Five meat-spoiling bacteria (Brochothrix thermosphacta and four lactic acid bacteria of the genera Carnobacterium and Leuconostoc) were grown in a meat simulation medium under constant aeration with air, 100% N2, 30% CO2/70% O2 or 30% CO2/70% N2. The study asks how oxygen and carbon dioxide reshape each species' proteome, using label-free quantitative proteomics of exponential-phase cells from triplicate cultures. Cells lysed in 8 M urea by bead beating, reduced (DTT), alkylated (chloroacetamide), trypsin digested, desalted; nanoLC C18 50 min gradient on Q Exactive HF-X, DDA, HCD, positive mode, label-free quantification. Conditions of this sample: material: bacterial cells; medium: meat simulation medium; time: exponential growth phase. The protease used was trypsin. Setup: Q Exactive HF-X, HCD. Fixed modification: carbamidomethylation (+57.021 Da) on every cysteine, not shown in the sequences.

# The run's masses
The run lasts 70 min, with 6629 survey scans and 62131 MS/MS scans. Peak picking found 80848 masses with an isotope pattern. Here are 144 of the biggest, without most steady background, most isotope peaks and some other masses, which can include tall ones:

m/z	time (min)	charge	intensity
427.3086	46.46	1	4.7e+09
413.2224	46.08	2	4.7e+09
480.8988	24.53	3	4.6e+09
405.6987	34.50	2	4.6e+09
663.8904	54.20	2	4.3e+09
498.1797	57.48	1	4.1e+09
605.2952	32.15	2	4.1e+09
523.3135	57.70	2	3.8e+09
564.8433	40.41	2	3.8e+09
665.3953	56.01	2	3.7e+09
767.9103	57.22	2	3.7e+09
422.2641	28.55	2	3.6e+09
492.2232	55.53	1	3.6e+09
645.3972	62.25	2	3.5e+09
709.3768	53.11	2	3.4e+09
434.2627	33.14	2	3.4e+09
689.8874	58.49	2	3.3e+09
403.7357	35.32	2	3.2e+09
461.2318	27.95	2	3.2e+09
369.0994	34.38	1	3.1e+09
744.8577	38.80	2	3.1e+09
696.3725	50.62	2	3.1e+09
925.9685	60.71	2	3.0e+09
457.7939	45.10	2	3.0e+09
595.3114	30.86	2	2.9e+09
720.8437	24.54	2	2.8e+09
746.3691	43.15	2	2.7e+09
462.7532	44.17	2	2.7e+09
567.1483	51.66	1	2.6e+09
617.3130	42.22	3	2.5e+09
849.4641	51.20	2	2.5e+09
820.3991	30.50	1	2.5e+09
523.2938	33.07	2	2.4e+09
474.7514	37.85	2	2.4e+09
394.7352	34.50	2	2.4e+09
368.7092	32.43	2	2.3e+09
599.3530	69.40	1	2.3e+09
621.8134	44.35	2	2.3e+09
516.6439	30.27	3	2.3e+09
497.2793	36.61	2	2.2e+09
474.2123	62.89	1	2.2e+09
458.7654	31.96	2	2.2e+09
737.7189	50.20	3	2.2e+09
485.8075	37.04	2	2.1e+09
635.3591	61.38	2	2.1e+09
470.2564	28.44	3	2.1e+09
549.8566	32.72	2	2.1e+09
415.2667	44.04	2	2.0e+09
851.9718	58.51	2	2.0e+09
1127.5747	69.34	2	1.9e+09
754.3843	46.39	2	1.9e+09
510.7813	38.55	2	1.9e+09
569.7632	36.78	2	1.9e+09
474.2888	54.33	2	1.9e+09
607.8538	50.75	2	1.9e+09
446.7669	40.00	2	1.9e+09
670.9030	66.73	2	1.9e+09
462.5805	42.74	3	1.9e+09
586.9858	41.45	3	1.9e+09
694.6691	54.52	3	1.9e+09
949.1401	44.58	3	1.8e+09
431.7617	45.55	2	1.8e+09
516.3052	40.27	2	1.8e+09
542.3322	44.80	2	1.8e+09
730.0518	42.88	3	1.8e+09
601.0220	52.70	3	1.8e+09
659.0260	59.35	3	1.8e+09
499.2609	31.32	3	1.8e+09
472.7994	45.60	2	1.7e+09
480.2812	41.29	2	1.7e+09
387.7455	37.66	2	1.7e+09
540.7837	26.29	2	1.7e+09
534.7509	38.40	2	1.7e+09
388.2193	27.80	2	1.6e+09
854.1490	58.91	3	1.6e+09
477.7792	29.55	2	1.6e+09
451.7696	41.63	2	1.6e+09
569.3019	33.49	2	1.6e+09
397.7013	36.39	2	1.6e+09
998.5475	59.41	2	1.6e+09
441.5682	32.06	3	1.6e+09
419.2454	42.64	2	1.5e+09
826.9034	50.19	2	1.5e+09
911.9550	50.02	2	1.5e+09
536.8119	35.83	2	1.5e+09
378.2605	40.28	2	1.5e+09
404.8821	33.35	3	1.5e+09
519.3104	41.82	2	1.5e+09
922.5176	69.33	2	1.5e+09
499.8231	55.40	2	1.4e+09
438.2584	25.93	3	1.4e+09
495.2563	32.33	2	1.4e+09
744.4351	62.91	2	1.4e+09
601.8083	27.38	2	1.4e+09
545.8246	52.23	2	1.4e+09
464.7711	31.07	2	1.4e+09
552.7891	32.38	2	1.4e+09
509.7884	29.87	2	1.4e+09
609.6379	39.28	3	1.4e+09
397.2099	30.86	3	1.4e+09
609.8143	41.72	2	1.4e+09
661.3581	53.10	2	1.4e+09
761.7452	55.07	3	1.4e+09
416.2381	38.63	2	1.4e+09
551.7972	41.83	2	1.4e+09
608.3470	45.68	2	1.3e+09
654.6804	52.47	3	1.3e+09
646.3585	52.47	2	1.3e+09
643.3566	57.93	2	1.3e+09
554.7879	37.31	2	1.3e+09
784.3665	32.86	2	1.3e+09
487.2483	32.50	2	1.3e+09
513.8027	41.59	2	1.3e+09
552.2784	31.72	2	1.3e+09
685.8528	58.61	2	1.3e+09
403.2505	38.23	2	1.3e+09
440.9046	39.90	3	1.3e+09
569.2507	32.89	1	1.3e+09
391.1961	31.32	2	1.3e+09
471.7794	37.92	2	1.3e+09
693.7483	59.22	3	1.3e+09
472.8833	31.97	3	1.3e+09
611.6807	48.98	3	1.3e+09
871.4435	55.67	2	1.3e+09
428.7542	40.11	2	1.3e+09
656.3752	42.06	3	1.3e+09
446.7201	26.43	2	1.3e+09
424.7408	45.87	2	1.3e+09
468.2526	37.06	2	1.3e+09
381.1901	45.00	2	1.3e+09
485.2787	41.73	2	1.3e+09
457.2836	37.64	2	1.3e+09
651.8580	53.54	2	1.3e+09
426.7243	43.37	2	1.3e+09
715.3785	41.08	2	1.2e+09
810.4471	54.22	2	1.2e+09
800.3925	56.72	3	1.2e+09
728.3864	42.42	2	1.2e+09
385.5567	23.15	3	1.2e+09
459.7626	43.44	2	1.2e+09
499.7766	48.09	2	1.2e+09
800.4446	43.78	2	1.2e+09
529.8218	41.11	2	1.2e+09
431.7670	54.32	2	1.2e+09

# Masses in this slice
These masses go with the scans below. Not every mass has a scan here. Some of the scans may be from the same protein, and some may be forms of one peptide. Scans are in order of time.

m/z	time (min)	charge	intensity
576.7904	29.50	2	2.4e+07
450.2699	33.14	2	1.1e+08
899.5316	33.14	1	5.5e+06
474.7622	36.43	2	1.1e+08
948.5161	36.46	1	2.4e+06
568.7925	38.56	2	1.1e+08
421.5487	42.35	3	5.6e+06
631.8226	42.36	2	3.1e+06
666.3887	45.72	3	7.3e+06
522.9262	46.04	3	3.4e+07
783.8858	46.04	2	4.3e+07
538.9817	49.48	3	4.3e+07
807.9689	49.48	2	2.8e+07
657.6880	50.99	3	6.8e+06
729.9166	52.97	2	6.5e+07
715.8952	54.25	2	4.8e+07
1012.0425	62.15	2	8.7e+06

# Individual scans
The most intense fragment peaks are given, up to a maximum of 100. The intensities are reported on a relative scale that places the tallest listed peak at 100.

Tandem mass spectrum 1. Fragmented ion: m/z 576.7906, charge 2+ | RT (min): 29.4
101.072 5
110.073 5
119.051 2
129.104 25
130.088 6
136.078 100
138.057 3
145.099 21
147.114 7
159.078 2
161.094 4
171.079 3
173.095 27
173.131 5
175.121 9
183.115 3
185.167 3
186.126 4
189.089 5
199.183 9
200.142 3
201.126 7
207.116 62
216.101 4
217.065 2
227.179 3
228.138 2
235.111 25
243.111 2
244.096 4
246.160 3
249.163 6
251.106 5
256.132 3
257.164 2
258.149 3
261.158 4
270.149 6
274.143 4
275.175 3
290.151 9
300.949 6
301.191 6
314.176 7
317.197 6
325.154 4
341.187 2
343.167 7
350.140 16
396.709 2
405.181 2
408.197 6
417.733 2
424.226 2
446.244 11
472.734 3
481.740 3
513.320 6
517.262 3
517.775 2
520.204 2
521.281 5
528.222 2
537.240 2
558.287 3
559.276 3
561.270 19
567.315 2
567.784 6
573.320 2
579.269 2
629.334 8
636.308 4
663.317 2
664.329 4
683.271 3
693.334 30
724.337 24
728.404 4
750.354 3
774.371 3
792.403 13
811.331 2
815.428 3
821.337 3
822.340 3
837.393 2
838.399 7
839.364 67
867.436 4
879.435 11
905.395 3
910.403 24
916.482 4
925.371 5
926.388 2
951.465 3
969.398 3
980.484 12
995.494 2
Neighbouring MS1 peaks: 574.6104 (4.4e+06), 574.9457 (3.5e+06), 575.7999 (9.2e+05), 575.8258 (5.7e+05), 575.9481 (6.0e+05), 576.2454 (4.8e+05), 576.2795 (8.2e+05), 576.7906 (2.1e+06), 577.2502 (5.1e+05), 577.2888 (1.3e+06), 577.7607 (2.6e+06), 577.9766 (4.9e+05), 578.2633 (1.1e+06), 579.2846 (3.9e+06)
What each peak is: {"147.114": "y1", "261.158": "y2", "408.197": "y3", "521.281": "y4", "636.308": "y5", "693.334": "y6", "792.403": "y7", "396.709": "y7^2", "879.435": "y8", "980.484": "y9", "173.095": "b2", "274.143": "b3", "517.262": "b6", "129.104": "y1-18", "130.088": "y1-17", "629.334": "y6-64", "728.404": "y7-64", "916.482": "y9-64", "481.740": "y9-18^2", "256.132": "b3-18", "343.167": "b4-18", "145.099": "a2", "567.784": "p-18^2"}
Suggested sequence: TATSVGDIM(ox)NK, probability 99%
Source protein: Quaternary amine transport ATP-binding protein (RAK27_17090, A0AAW9JUZ1)

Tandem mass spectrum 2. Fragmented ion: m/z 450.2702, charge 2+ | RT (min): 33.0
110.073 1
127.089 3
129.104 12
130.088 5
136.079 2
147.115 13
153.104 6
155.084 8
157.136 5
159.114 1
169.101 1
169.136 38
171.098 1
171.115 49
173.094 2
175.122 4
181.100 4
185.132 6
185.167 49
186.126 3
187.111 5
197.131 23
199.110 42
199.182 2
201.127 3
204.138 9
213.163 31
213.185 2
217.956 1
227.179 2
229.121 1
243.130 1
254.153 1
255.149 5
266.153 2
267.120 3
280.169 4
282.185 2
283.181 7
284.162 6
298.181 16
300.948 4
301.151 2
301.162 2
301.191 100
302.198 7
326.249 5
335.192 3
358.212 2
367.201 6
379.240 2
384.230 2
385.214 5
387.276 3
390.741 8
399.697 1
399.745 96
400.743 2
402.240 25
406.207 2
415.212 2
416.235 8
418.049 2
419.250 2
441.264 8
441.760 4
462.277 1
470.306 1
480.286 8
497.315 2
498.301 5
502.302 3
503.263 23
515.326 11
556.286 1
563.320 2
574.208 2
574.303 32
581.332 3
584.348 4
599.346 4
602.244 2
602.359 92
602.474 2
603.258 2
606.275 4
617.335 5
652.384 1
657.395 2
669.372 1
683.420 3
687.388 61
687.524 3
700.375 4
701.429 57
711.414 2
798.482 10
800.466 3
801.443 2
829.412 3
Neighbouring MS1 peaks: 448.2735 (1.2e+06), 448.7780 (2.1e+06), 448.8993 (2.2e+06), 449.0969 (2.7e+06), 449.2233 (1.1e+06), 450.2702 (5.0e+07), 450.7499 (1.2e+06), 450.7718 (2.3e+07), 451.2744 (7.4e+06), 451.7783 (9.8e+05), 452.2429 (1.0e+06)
What each peak is: {"147.115": "y1", "204.138": "y2", "301.191": "y3", "402.240": "y4", "515.326": "y5", "602.359": "y6", "701.429": "y7", "798.482": "y8", "399.745": "y8^2", "199.110": "b2", "298.181": "b3", "385.214": "b4", "498.301": "b5", "599.346": "b6", "129.104": "y1-18", "130.088": "y1-17", "186.126": "y2-18", "187.111": "y2-17", "283.181": "y3-18", "284.162": "y3-17", "384.230": "y4-18", "497.315": "y5-18", "584.348": "y6-18", "683.420": "y7-18", "390.741": "y8-18^2", "181.100": "b2-18", "280.169": "b3-18", "367.201": "b4-18", "480.286": "b5-18", "581.332": "b6-18", "171.115": "a2", "470.306": "a5", "441.264": "p-18^2", "441.760": "p-17^2", "127.089": "internal-PG-28", "155.084": "internal-PG", "169.136": "internal-PV-28", "197.131": "internal-PV", "201.127": "internal-SI"}
Suggested sequence: TPVSITPGK, probability 99%
Source protein: Quaternary amine transport ATP-binding protein (RAK27_17090, A0AAW9JUZ1)
Likely also present: VILASGSPR [z=2] - y1 175.122, b2 213.163, b3 326.249, y5 503.263, y6 574.303, y7 687.388

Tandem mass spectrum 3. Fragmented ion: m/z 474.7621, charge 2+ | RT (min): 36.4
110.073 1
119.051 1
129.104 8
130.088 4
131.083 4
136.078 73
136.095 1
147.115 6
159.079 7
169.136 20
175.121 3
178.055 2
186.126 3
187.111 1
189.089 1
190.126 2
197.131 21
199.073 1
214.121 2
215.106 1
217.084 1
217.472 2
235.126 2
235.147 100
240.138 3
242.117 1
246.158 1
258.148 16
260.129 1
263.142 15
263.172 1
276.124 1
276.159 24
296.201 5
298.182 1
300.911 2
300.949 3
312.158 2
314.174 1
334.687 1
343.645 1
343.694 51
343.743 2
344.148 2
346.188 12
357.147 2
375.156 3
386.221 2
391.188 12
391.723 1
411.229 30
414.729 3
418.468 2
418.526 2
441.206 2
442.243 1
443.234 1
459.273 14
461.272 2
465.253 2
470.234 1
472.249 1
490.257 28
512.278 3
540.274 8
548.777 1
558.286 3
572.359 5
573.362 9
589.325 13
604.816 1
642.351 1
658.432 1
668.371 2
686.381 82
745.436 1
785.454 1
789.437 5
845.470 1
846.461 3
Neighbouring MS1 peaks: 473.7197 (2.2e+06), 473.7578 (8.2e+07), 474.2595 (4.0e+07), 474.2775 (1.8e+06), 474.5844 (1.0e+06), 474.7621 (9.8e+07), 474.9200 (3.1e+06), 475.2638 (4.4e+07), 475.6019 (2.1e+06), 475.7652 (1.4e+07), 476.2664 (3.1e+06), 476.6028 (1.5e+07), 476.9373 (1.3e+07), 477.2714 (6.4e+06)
What each peak is: {"147.115": "y1", "276.159": "y2", "391.188": "y3", "490.257": "y4", "589.325": "y5", "686.381": "y6", "343.694": "y6^2", "785.454": "y7", "263.142": "b2", "129.104": "y1-18", "130.088": "y1-17", "258.148": "y2-18", "472.249": "y4-18", "668.371": "y6-18", "334.687": "y6-18^2", "235.147": "a2", "169.136": "internal-VP-28", "187.111": "internal-VD-28", "197.131": "internal-VP", "215.106": "internal-VD", "296.201": "internal-VPV", "314.174": "internal-VVD", "344.148": "internal-VDE", "411.229": "internal-PVVD", "540.274": "internal-PVVDE", "136.078": "immonium Y"}
Suggested sequence: YVPVVDEK, probability 99%
Source protein: Quaternary amine transport ATP-binding protein (RAK27_17090, A0AAW9JUZ1)
Likely also present: TGTDILGNR [z=2] - b2 159.079, y1 175.121, b3 260.129, y3 346.188, b4 375.156, y4 459.273, y5 572.359

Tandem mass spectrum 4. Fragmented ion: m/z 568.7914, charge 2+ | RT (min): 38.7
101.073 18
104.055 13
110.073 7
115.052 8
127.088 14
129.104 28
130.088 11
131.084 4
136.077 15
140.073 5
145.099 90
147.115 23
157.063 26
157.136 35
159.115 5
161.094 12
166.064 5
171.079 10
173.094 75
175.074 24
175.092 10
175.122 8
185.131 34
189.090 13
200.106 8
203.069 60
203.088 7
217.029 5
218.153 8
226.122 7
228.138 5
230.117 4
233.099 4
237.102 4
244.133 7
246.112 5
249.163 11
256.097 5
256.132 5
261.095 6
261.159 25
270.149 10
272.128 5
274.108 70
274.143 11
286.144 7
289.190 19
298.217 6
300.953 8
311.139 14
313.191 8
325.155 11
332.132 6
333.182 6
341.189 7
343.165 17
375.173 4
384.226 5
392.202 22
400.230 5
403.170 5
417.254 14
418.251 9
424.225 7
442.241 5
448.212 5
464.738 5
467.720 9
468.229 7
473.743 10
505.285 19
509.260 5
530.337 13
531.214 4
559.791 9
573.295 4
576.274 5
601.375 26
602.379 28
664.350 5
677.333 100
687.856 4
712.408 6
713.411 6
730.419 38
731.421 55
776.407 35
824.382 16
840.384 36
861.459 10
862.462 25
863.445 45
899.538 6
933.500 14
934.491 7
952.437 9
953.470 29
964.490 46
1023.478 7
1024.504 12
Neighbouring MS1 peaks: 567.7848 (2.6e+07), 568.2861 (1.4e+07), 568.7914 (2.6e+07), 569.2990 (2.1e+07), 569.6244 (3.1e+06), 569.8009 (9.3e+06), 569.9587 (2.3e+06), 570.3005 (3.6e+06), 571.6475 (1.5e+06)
Against scan 1, this peptide measures about 16.00 Da lighter. Recurring here: that scan's b2, b3, y1 and y2. Moved by the same mass: scan 1's y3 to 392.202, y4 to 505.285, y6 to 677.333, y7 to 776.407, y8 to 863.445.
What each peak is: {"147.115": "y1", "261.159": "y2", "392.202": "y3", "505.285": "y4", "677.333": "y6", "776.407": "y7", "863.445": "y8", "964.490": "y9", "173.094": "b2", "274.143": "b3", "129.104": "y1-18", "130.088": "y1-17", "244.133": "y2-17", "375.173": "y3-17", "473.743": "y9-18^2", "509.260": "y10-18^2", "256.132": "b3-18", "343.165": "b4-18", "145.099": "a2", "559.791": "p-18^2", "272.128": "internal-VGD", "286.144": "internal-GDI", "104.055": "immonium M"}
Suggested sequence: TATSVGDIMNK, probability 99%
Source protein: Quaternary amine transport ATP-binding protein (RAK27_17090, A0AAW9JUZ1)
Likely also present: SDAMEAIQAAK [z=2] - b2 203.069, y2 218.153, b3 274.108, y3 289.190, y4 417.254, y5 530.337, y6 601.375, y7 730.419, y8 861.459

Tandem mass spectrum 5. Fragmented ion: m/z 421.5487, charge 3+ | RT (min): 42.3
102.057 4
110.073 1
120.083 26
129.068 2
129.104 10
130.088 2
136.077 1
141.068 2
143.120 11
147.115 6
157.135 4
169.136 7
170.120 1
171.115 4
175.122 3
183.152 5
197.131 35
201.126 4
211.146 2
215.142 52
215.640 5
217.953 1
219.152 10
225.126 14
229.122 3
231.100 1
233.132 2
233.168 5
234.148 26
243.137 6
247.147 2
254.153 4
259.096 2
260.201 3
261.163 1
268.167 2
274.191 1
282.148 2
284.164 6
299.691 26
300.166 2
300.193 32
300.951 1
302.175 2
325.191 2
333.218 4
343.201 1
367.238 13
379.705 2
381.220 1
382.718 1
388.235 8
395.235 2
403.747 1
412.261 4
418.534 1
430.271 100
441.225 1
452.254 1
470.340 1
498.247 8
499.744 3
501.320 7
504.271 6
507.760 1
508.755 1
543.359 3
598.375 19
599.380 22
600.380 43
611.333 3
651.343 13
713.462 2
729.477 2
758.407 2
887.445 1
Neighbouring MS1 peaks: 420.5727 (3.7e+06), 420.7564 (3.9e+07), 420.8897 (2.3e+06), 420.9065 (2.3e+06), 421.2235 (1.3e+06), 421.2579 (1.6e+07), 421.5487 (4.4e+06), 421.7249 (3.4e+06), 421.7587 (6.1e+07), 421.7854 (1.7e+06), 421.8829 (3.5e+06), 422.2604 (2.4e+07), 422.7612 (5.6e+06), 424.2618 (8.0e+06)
What each peak is: {"175.122": "y1", "441.225": "y3", "498.247": "y4", "611.333": "y5", "758.407": "y6", "379.705": "y6^2", "887.445": "y7", "508.755": "y8^2", "247.147": "b2", "499.744": "y8-18^2", "219.152": "a2", "102.057": "immonium E", "110.073": "immonium H", "120.083": "immonium F"}
Suggested sequence: FVEEFIGHER, probability 90%
Source protein: Quaternary amine transport ATP-binding protein (RAK27_17090, A0AAW9JUZ1)
Likely also present: ELGLPVSK [z=2] - y1 147.115, y2 234.148, b2 243.137, y3 333.218, y4 430.271, y5 543.359, y6 600.380, y7 713.462

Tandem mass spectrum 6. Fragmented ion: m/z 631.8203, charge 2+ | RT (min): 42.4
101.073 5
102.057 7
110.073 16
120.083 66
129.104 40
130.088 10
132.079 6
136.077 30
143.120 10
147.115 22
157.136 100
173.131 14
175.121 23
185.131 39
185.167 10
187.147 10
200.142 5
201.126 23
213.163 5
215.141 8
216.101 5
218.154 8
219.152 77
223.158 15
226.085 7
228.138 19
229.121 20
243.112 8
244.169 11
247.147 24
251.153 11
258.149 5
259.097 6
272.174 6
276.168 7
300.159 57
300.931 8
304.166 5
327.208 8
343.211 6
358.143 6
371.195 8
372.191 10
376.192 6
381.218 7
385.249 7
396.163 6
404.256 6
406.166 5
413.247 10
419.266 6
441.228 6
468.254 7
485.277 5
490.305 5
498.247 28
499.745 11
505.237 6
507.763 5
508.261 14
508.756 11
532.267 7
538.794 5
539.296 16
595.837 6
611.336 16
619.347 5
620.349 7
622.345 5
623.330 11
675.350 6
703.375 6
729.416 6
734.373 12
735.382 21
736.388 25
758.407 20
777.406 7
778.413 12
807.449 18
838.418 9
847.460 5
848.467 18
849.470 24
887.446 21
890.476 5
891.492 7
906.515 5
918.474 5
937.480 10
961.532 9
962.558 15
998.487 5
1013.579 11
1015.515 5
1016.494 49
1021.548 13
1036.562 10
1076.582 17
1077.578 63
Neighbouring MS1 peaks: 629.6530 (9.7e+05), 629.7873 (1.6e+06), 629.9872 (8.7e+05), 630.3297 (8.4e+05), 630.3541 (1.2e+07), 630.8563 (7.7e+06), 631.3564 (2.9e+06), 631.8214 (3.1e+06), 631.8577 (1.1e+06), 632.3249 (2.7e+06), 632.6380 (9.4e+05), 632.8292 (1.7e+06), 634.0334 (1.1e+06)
Same neutral mass as scan 5, in a different charge state and at about the same time. The peaks in common include that scan's b2, y1, y3, y4, y5, y6, y7 and y8^2.
What each peak is: {"175.121": "y1", "304.166": "y2", "441.228": "y3", "498.247": "y4", "611.336": "y5", "758.407": "y6", "887.446": "y7", "1016.494": "y8", "508.756": "y8^2", "247.147": "b2", "376.192": "b3", "505.237": "b4", "371.195": "y6-17^2", "998.487": "y8-18", "499.745": "y8-18^2", "219.152": "a2", "406.166": "internal-EEF", "102.057": "immonium E", "110.073": "immonium H", "120.083": "immonium F"}
Suggested sequence: FVEEFIGHER, probability 99%
Source protein: Quaternary amine transport ATP-binding protein (RAK27_17090, A0AAW9JUZ1)
Likely also present: AIDLLDEAGSKK [z=2] - y1 147.115, b2 185.131, b3 300.159, b4 413.247, y4 419.266, y5 490.305, y6 619.347, y7 734.373, y8 847.460

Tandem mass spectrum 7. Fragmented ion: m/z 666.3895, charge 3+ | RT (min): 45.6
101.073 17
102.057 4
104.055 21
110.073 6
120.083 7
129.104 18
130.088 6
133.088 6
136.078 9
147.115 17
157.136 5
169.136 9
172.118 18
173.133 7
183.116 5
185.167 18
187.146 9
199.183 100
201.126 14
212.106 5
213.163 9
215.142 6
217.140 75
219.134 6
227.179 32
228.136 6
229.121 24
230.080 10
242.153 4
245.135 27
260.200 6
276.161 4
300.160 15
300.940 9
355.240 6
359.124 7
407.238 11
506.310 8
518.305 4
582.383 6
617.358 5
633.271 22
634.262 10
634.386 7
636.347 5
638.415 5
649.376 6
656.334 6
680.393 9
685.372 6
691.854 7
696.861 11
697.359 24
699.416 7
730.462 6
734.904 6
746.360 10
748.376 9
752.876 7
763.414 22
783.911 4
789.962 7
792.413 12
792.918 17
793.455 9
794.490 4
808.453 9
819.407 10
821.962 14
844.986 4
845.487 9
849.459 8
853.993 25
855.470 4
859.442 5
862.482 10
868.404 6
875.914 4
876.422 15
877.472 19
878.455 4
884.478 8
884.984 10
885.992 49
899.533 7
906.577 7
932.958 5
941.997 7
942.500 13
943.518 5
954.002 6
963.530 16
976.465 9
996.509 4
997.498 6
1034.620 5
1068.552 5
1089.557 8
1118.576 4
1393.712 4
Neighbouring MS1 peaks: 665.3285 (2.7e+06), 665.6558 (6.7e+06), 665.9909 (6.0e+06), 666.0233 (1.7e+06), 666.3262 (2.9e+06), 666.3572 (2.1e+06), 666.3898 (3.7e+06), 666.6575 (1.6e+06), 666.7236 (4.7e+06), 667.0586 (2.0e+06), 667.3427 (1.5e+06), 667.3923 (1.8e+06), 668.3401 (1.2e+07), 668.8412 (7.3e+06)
What each peak is: {"147.115": "y1", "260.200": "y2", "407.238": "y3", "506.310": "y4", "763.414": "y6", "862.482": "y7", "963.530": "y8", "821.962": "y14^2", "885.992": "y15^2", "227.179": "b2", "355.240": "b3", "582.383": "b5", "1034.620": "b9", "129.104": "y1-18", "130.088": "y1-17", "699.416": "y6-64", "899.533": "y8-64", "789.962": "y14-64^2", "853.993": "y15-64^2", "877.472": "y15-17^2", "199.183": "a2", "101.073": "immonium Q", "102.057": "immonium E", "104.055": "immonium M"}
Suggested sequence: LIQARPNIQTVEQVM(ox)LK, probability 99%
Source protein: Quaternary amine transport ATP-binding protein (RAK27_17090, A0AAW9JUZ1)
Likely also present: MLNDEPVEAHILPCGGDK [z=3] - b2 245.135, y6 633.271, y7 746.360, y8 859.442, y9 996.509

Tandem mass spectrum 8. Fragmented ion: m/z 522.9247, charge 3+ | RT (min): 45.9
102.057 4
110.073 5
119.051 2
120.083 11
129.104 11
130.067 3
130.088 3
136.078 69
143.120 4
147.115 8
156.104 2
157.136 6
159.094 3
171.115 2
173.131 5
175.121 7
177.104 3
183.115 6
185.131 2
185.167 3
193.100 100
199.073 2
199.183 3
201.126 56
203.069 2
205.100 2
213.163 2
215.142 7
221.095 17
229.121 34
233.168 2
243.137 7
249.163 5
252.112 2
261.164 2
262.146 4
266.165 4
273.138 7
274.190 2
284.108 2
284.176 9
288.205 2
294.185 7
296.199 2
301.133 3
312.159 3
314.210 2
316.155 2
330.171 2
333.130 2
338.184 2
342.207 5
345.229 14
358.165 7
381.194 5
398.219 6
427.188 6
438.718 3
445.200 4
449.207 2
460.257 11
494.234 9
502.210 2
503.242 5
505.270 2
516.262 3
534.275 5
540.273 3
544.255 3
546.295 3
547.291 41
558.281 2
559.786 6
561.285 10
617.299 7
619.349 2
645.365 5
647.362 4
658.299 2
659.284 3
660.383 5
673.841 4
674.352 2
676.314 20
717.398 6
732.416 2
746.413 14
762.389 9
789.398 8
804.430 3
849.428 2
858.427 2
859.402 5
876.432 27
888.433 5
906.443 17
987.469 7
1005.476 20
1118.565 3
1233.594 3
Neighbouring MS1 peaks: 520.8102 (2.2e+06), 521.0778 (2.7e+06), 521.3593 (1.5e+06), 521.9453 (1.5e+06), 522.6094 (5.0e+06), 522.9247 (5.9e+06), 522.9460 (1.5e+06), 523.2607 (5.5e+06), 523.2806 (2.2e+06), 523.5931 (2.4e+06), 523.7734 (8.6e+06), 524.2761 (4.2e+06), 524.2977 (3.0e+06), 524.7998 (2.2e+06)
What each peak is: {"147.115": "y1", "284.176": "y2", "398.219": "y3", "561.285": "y4", "676.314": "y5", "789.398": "y6", "876.432": "y7", "438.718": "y7^2", "1005.476": "y8", "503.242": "y8^2", "1118.565": "y9", "559.786": "y9^2", "1233.594": "y10", "617.299": "y10^2", "673.841": "y11^2", "221.095": "b2", "449.207": "b4", "129.104": "y1-18", "130.088": "y1-17", "266.165": "y2-18", "381.194": "y3-17", "544.255": "y4-17", "658.299": "y5-18", "659.284": "y5-17", "858.427": "y7-18", "859.402": "y7-17", "987.469": "y8-18", "494.234": "y8-18^2", "193.100": "a2", "173.131": "internal-SI-28", "183.115": "internal-SI-18", "201.126": "internal-SI", "215.142": "internal-IE-28", "229.121": "internal-ID", "243.137": "internal-IE", "252.112": "internal-NH", "312.159": "internal-IES-18", "316.155": "internal-SID", "330.171": "internal-IES", "342.207": "internal-IDI", "358.165": "internal-DIE", "445.200": "internal-DIES", "505.270": "internal-YIDI", "102.057": "immonium E", "110.073": "immonium H", "136.078": "immonium Y"}
Suggested sequence: GYIDIESIDYNHK, probability 99%
Source protein: Quaternary amine transport ATP-binding protein (RAK27_17090, A0AAW9JUZ1)
Likely also present: ERFTLDSGLSDAVR [z=3] - y1 175.121, y2 274.190, y3 345.229, y4 460.257, b4 534.275, y5 547.291, b5 647.362, y7 717.398, b6 762.389, y8 804.430, b8 906.443

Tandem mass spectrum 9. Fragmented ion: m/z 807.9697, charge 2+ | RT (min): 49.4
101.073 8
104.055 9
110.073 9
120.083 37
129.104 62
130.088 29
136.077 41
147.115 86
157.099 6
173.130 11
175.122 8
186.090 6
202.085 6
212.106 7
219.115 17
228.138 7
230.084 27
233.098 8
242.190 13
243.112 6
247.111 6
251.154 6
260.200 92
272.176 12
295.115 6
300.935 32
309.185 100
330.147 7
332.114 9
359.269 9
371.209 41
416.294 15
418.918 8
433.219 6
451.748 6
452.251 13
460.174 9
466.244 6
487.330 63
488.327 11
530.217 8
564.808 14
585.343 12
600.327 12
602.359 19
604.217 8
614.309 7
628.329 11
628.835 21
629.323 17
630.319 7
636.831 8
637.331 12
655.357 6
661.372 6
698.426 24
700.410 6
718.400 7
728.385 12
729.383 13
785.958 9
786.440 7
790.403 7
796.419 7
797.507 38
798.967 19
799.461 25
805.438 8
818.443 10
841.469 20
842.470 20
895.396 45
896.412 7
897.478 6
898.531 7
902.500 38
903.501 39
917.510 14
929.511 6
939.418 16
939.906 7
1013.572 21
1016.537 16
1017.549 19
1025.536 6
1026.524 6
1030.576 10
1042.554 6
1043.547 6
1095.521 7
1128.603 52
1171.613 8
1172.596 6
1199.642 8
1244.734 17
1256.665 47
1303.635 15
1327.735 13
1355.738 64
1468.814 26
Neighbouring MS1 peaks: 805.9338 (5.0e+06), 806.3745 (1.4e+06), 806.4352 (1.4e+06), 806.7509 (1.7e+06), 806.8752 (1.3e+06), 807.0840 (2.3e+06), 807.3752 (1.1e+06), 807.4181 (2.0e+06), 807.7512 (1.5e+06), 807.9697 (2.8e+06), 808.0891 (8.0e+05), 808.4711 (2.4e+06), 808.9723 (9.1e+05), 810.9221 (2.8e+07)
What each peak is: {"147.115": "y1", "260.200": "y2", "359.269": "y3", "416.294": "y4", "487.330": "y5", "602.359": "y6", "818.443": "y8", "917.510": "y9", "1030.576": "y10", "1244.734": "y12", "371.209": "b3", "585.343": "b5", "698.426": "b6", "797.507": "b7", "898.531": "b8", "1013.572": "b9", "1128.603": "b10", "564.808": "b10^2", "1199.642": "b11", "600.327": "b11^2", "1256.665": "b12", "628.835": "b12^2", "1355.738": "b13", "1468.814": "b14", "129.104": "y1-18", "130.088": "y1-17", "242.190": "y2-18", "1327.735": "a13", "798.967": "p-18^2", "799.461": "p-17^2", "157.099": "internal-GV", "228.138": "internal-AGV", "332.114": "internal-TDD"}
Suggested sequence: RVDTLLVTDDAGVLK, probability 99%
Source protein: Quaternary amine transport ATP-binding protein (RAK27_17090, A0AAW9JUZ1)

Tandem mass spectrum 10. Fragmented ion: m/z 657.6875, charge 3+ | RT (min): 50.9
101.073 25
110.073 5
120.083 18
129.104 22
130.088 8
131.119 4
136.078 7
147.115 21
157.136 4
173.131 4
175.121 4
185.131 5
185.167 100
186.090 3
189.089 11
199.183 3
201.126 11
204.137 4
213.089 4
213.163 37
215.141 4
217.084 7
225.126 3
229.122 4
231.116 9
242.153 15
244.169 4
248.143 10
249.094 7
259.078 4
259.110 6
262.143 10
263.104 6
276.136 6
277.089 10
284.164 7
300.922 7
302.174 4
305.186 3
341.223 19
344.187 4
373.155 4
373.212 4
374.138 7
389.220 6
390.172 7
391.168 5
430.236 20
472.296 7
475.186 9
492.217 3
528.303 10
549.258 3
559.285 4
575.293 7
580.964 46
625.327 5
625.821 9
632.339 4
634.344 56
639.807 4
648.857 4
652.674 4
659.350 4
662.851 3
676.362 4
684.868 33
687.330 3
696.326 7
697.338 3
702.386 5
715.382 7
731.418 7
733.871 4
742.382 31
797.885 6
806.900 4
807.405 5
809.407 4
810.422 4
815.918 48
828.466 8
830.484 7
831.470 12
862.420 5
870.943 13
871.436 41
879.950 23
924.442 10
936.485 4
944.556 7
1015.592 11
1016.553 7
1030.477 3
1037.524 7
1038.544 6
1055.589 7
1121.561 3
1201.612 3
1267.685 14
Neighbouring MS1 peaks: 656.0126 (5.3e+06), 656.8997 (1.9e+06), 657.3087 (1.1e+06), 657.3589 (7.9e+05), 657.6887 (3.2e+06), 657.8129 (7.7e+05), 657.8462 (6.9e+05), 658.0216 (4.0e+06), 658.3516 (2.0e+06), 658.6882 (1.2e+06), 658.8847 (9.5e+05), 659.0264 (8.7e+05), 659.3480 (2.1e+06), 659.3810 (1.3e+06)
What each peak is: {"147.115": "y1", "262.143": "y2", "430.236": "y4", "559.285": "y5", "715.382": "y6", "828.466": "y7", "1055.589": "y9", "528.303": "y9^2", "1267.685": "y11", "634.344": "y11^2", "684.868": "y12^2", "742.382": "y13^2", "815.918": "y14^2", "879.950": "y15^2", "936.485": "y16^2", "213.163": "b2", "341.223": "b3", "129.104": "y1-18", "130.088": "y1-17", "676.362": "y12-17^2", "733.871": "y13-17^2", "807.405": "y14-17^2", "870.943": "y15-18^2", "871.436": "y15-17^2", "185.167": "a2", "189.089": "internal-DT-28", "213.089": "internal-PD", "217.084": "internal-DT", "242.153": "internal-IQ", "248.143": "internal-QF-28", "263.104": "internal-FD", "276.136": "internal-QF", "389.220": "internal-IQF", "391.168": "internal-QFD", "492.217": "internal-QFDT", "101.073": "immonium Q", "120.083": "immonium F"}
Suggested sequence: VIQFDTPDNILREPADK, probability 99%
Source protein: Quaternary amine transport ATP-binding protein (RAK27_17090, A0AAW9JUZ1)

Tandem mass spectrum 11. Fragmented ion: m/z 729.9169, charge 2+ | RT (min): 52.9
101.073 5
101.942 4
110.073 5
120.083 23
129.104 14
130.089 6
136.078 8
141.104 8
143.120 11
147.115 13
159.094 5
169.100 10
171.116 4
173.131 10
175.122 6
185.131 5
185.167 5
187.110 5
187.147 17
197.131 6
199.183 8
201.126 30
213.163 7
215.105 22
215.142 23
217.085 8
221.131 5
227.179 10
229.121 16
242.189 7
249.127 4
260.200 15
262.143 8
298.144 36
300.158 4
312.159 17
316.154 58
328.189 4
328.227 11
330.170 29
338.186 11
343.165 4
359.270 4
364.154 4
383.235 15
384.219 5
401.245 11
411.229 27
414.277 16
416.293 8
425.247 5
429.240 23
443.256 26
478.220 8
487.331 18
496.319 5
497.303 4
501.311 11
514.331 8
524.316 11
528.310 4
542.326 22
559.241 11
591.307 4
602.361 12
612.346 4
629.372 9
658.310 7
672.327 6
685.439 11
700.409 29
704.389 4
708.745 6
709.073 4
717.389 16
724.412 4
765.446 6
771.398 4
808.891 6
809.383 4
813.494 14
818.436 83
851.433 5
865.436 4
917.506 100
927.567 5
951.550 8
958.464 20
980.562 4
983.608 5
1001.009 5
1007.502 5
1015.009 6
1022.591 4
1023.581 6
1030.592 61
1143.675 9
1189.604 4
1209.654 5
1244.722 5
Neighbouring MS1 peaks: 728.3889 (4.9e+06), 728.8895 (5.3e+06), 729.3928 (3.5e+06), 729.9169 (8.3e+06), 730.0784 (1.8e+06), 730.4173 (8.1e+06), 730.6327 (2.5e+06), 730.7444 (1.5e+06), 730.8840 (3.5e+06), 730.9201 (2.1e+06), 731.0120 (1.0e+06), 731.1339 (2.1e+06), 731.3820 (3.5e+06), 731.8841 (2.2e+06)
Compared with scan 9, the neutral mass is about 156.11 Da lighter. Shared peaks include that scan's y3, y4, y5, y6, y8, y9, y10 and y12. Moved by the same mass: that scan's b3 to 215.105 (b2 here), b5 to 429.240 (b4 here), b6 to 542.326 (b5 here).
What each peak is: {"147.115": "y1", "260.200": "y2", "359.270": "y3", "416.293": "y4", "487.331": "y5", "602.361": "y6", "717.389": "y7", "818.436": "y8", "917.506": "y9", "1030.592": "y10", "1143.675": "y11", "1244.722": "y12", "215.105": "b2", "316.154": "b3", "429.240": "b4", "542.326": "b5", "129.104": "y1-18", "130.089": "y1-17", "242.189": "y2-18", "298.144": "b3-18", "411.229": "b4-18", "524.316": "b5-18", "187.110": "a2", "401.245": "a4", "514.331": "a5", "173.131": "internal-VT-28", "185.167": "internal-LV-28", "187.147": "internal-TL-28", "197.131": "internal-TL-18", "199.183": "internal-LL-28", "201.126": "internal-VT", "213.163": "internal-LV", "215.142": "internal-TL", "217.085": "internal-DT", "227.179": "internal-LL", "312.159": "internal-DTL-18", "328.227": "internal-TLL", "330.170": "internal-DTL", "343.165": "internal-DAGV", "443.256": "internal-DTLL"}
Suggested sequence: VDTLLVTDDAGVLK, probability 99%
Source protein: Quaternary amine transport ATP-binding protein (RAK27_17090, A0AAW9JUZ1)

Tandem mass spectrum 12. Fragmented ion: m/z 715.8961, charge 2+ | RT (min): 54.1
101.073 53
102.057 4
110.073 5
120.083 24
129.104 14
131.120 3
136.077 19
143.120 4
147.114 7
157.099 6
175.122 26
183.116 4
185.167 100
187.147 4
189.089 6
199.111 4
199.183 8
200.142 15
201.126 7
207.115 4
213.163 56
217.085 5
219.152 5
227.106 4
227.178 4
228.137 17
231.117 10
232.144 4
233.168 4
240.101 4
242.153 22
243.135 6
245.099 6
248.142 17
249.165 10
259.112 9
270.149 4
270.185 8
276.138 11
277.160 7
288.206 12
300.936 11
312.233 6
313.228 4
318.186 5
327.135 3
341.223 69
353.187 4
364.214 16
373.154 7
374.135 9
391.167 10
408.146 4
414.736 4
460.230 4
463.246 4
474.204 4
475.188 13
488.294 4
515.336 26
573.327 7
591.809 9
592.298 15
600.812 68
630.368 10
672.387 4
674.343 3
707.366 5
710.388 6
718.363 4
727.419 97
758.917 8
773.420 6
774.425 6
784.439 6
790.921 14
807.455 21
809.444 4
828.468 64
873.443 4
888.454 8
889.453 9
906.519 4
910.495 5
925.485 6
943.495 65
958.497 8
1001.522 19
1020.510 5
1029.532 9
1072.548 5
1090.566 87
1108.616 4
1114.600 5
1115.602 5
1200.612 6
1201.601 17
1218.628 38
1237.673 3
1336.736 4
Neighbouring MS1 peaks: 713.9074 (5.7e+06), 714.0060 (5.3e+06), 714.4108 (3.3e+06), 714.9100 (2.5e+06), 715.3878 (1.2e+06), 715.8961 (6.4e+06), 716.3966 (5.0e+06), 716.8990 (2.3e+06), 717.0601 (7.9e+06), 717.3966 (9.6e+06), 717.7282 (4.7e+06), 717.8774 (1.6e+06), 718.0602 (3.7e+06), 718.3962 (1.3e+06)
Relative to scan 10, this peptide measures about 540.26 Da lighter. Shared peaks include that scan's b2 and b3. Moved by the same mass, divided by the ion's charge: that scan's y6 to 175.122 (y1 here), y7 to 288.206 (y2 here), y9 to 515.336 (y4 here), y11 to 727.419 (y6 here), y11^2 to 364.214 (y6^2 here).
What each peak is: {"175.122": "y1", "288.206": "y2", "515.336": "y4", "630.368": "y5", "727.419": "y6", "364.214": "y6^2", "828.468": "y7", "414.736": "y7^2", "943.495": "y8", "1090.566": "y9", "1218.628": "y10", "213.163": "b2", "341.223": "b3", "488.294": "b4", "710.388": "y6-17", "925.485": "y8-18", "463.246": "y8-18^2", "1072.548": "y9-18", "1200.612": "y10-18", "1201.601": "y10-17", "600.812": "y10-18^2", "185.167": "a2", "313.228": "a3", "189.089": "internal-DT-28", "199.111": "internal-TP", "199.183": "internal-IL-28", "200.142": "internal-NI-28", "217.085": "internal-DT", "227.178": "internal-IL", "228.137": "internal-NI", "242.153": "internal-IQ", "248.142": "internal-QF-28", "276.138": "internal-QF", "327.135": "internal-PDN", "391.167": "internal-QFD", "101.073": "immonium Q", "120.083": "immonium F"}
Suggested sequence: VIQFDTPDNILR, probability 99%
Source protein: Quaternary amine transport ATP-binding protein (RAK27_17090, A0AAW9JUZ1)

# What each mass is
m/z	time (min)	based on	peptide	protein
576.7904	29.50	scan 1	TATSVGDIM(ox)NK	Quaternary amine transport ATP-binding protein (A0AAW9JUZ1)
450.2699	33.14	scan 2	TPVSITPGK	Quaternary amine transport ATP-binding protein (A0AAW9JUZ1)
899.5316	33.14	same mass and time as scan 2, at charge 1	TPVSITPGK	Quaternary amine transport ATP-binding protein (A0AAW9JUZ1)
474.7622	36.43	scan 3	YVPVVDEK	Quaternary amine transport ATP-binding protein (A0AAW9JUZ1)
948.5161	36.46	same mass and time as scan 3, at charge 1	YVPVVDEK	Quaternary amine transport ATP-binding protein (A0AAW9JUZ1)
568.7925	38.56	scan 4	TATSVGDIMNK	Quaternary amine transport ATP-binding protein (A0AAW9JUZ1)
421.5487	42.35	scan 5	FVEEFIGHER	Quaternary amine transport ATP-binding protein (A0AAW9JUZ1)
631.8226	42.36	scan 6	FVEEFIGHER	Quaternary amine transport ATP-binding protein (A0AAW9JUZ1)
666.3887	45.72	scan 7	LIQARPNIQTVEQVM(ox)LK	Quaternary amine transport ATP-binding protein (A0AAW9JUZ1)
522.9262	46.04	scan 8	GYIDIESIDYNHK	Quaternary amine transport ATP-binding protein (A0AAW9JUZ1)
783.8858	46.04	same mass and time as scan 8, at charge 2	GYIDIESIDYNHK	Quaternary amine transport ATP-binding protein (A0AAW9JUZ1)
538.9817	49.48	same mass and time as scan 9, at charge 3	RVDTLLVTDDAGVLK	Quaternary amine transport ATP-binding protein (A0AAW9JUZ1)
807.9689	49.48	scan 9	RVDTLLVTDDAGVLK	Quaternary amine transport ATP-binding protein (A0AAW9JUZ1)
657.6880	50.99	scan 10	VIQFDTPDNILREPADK	Quaternary amine transport ATP-binding protein (A0AAW9JUZ1)
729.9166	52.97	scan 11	VDTLLVTDDAGVLK	Quaternary amine transport ATP-binding protein (A0AAW9JUZ1)
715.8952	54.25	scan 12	VIQFDTPDNILR	Quaternary amine transport ATP-binding protein (A0AAW9JUZ1)
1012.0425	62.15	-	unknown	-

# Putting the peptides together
- Scans 1, 2, 3, 4, 5, 6, 7, 8, 9, 10, 11 and 12: 10 peptides of Quaternary amine transport ATP-binding protein (RAK27_17090, A0AAW9JUZ1). These scans cover residues 214-266, 279-317 and 342-349 of its 395 residues.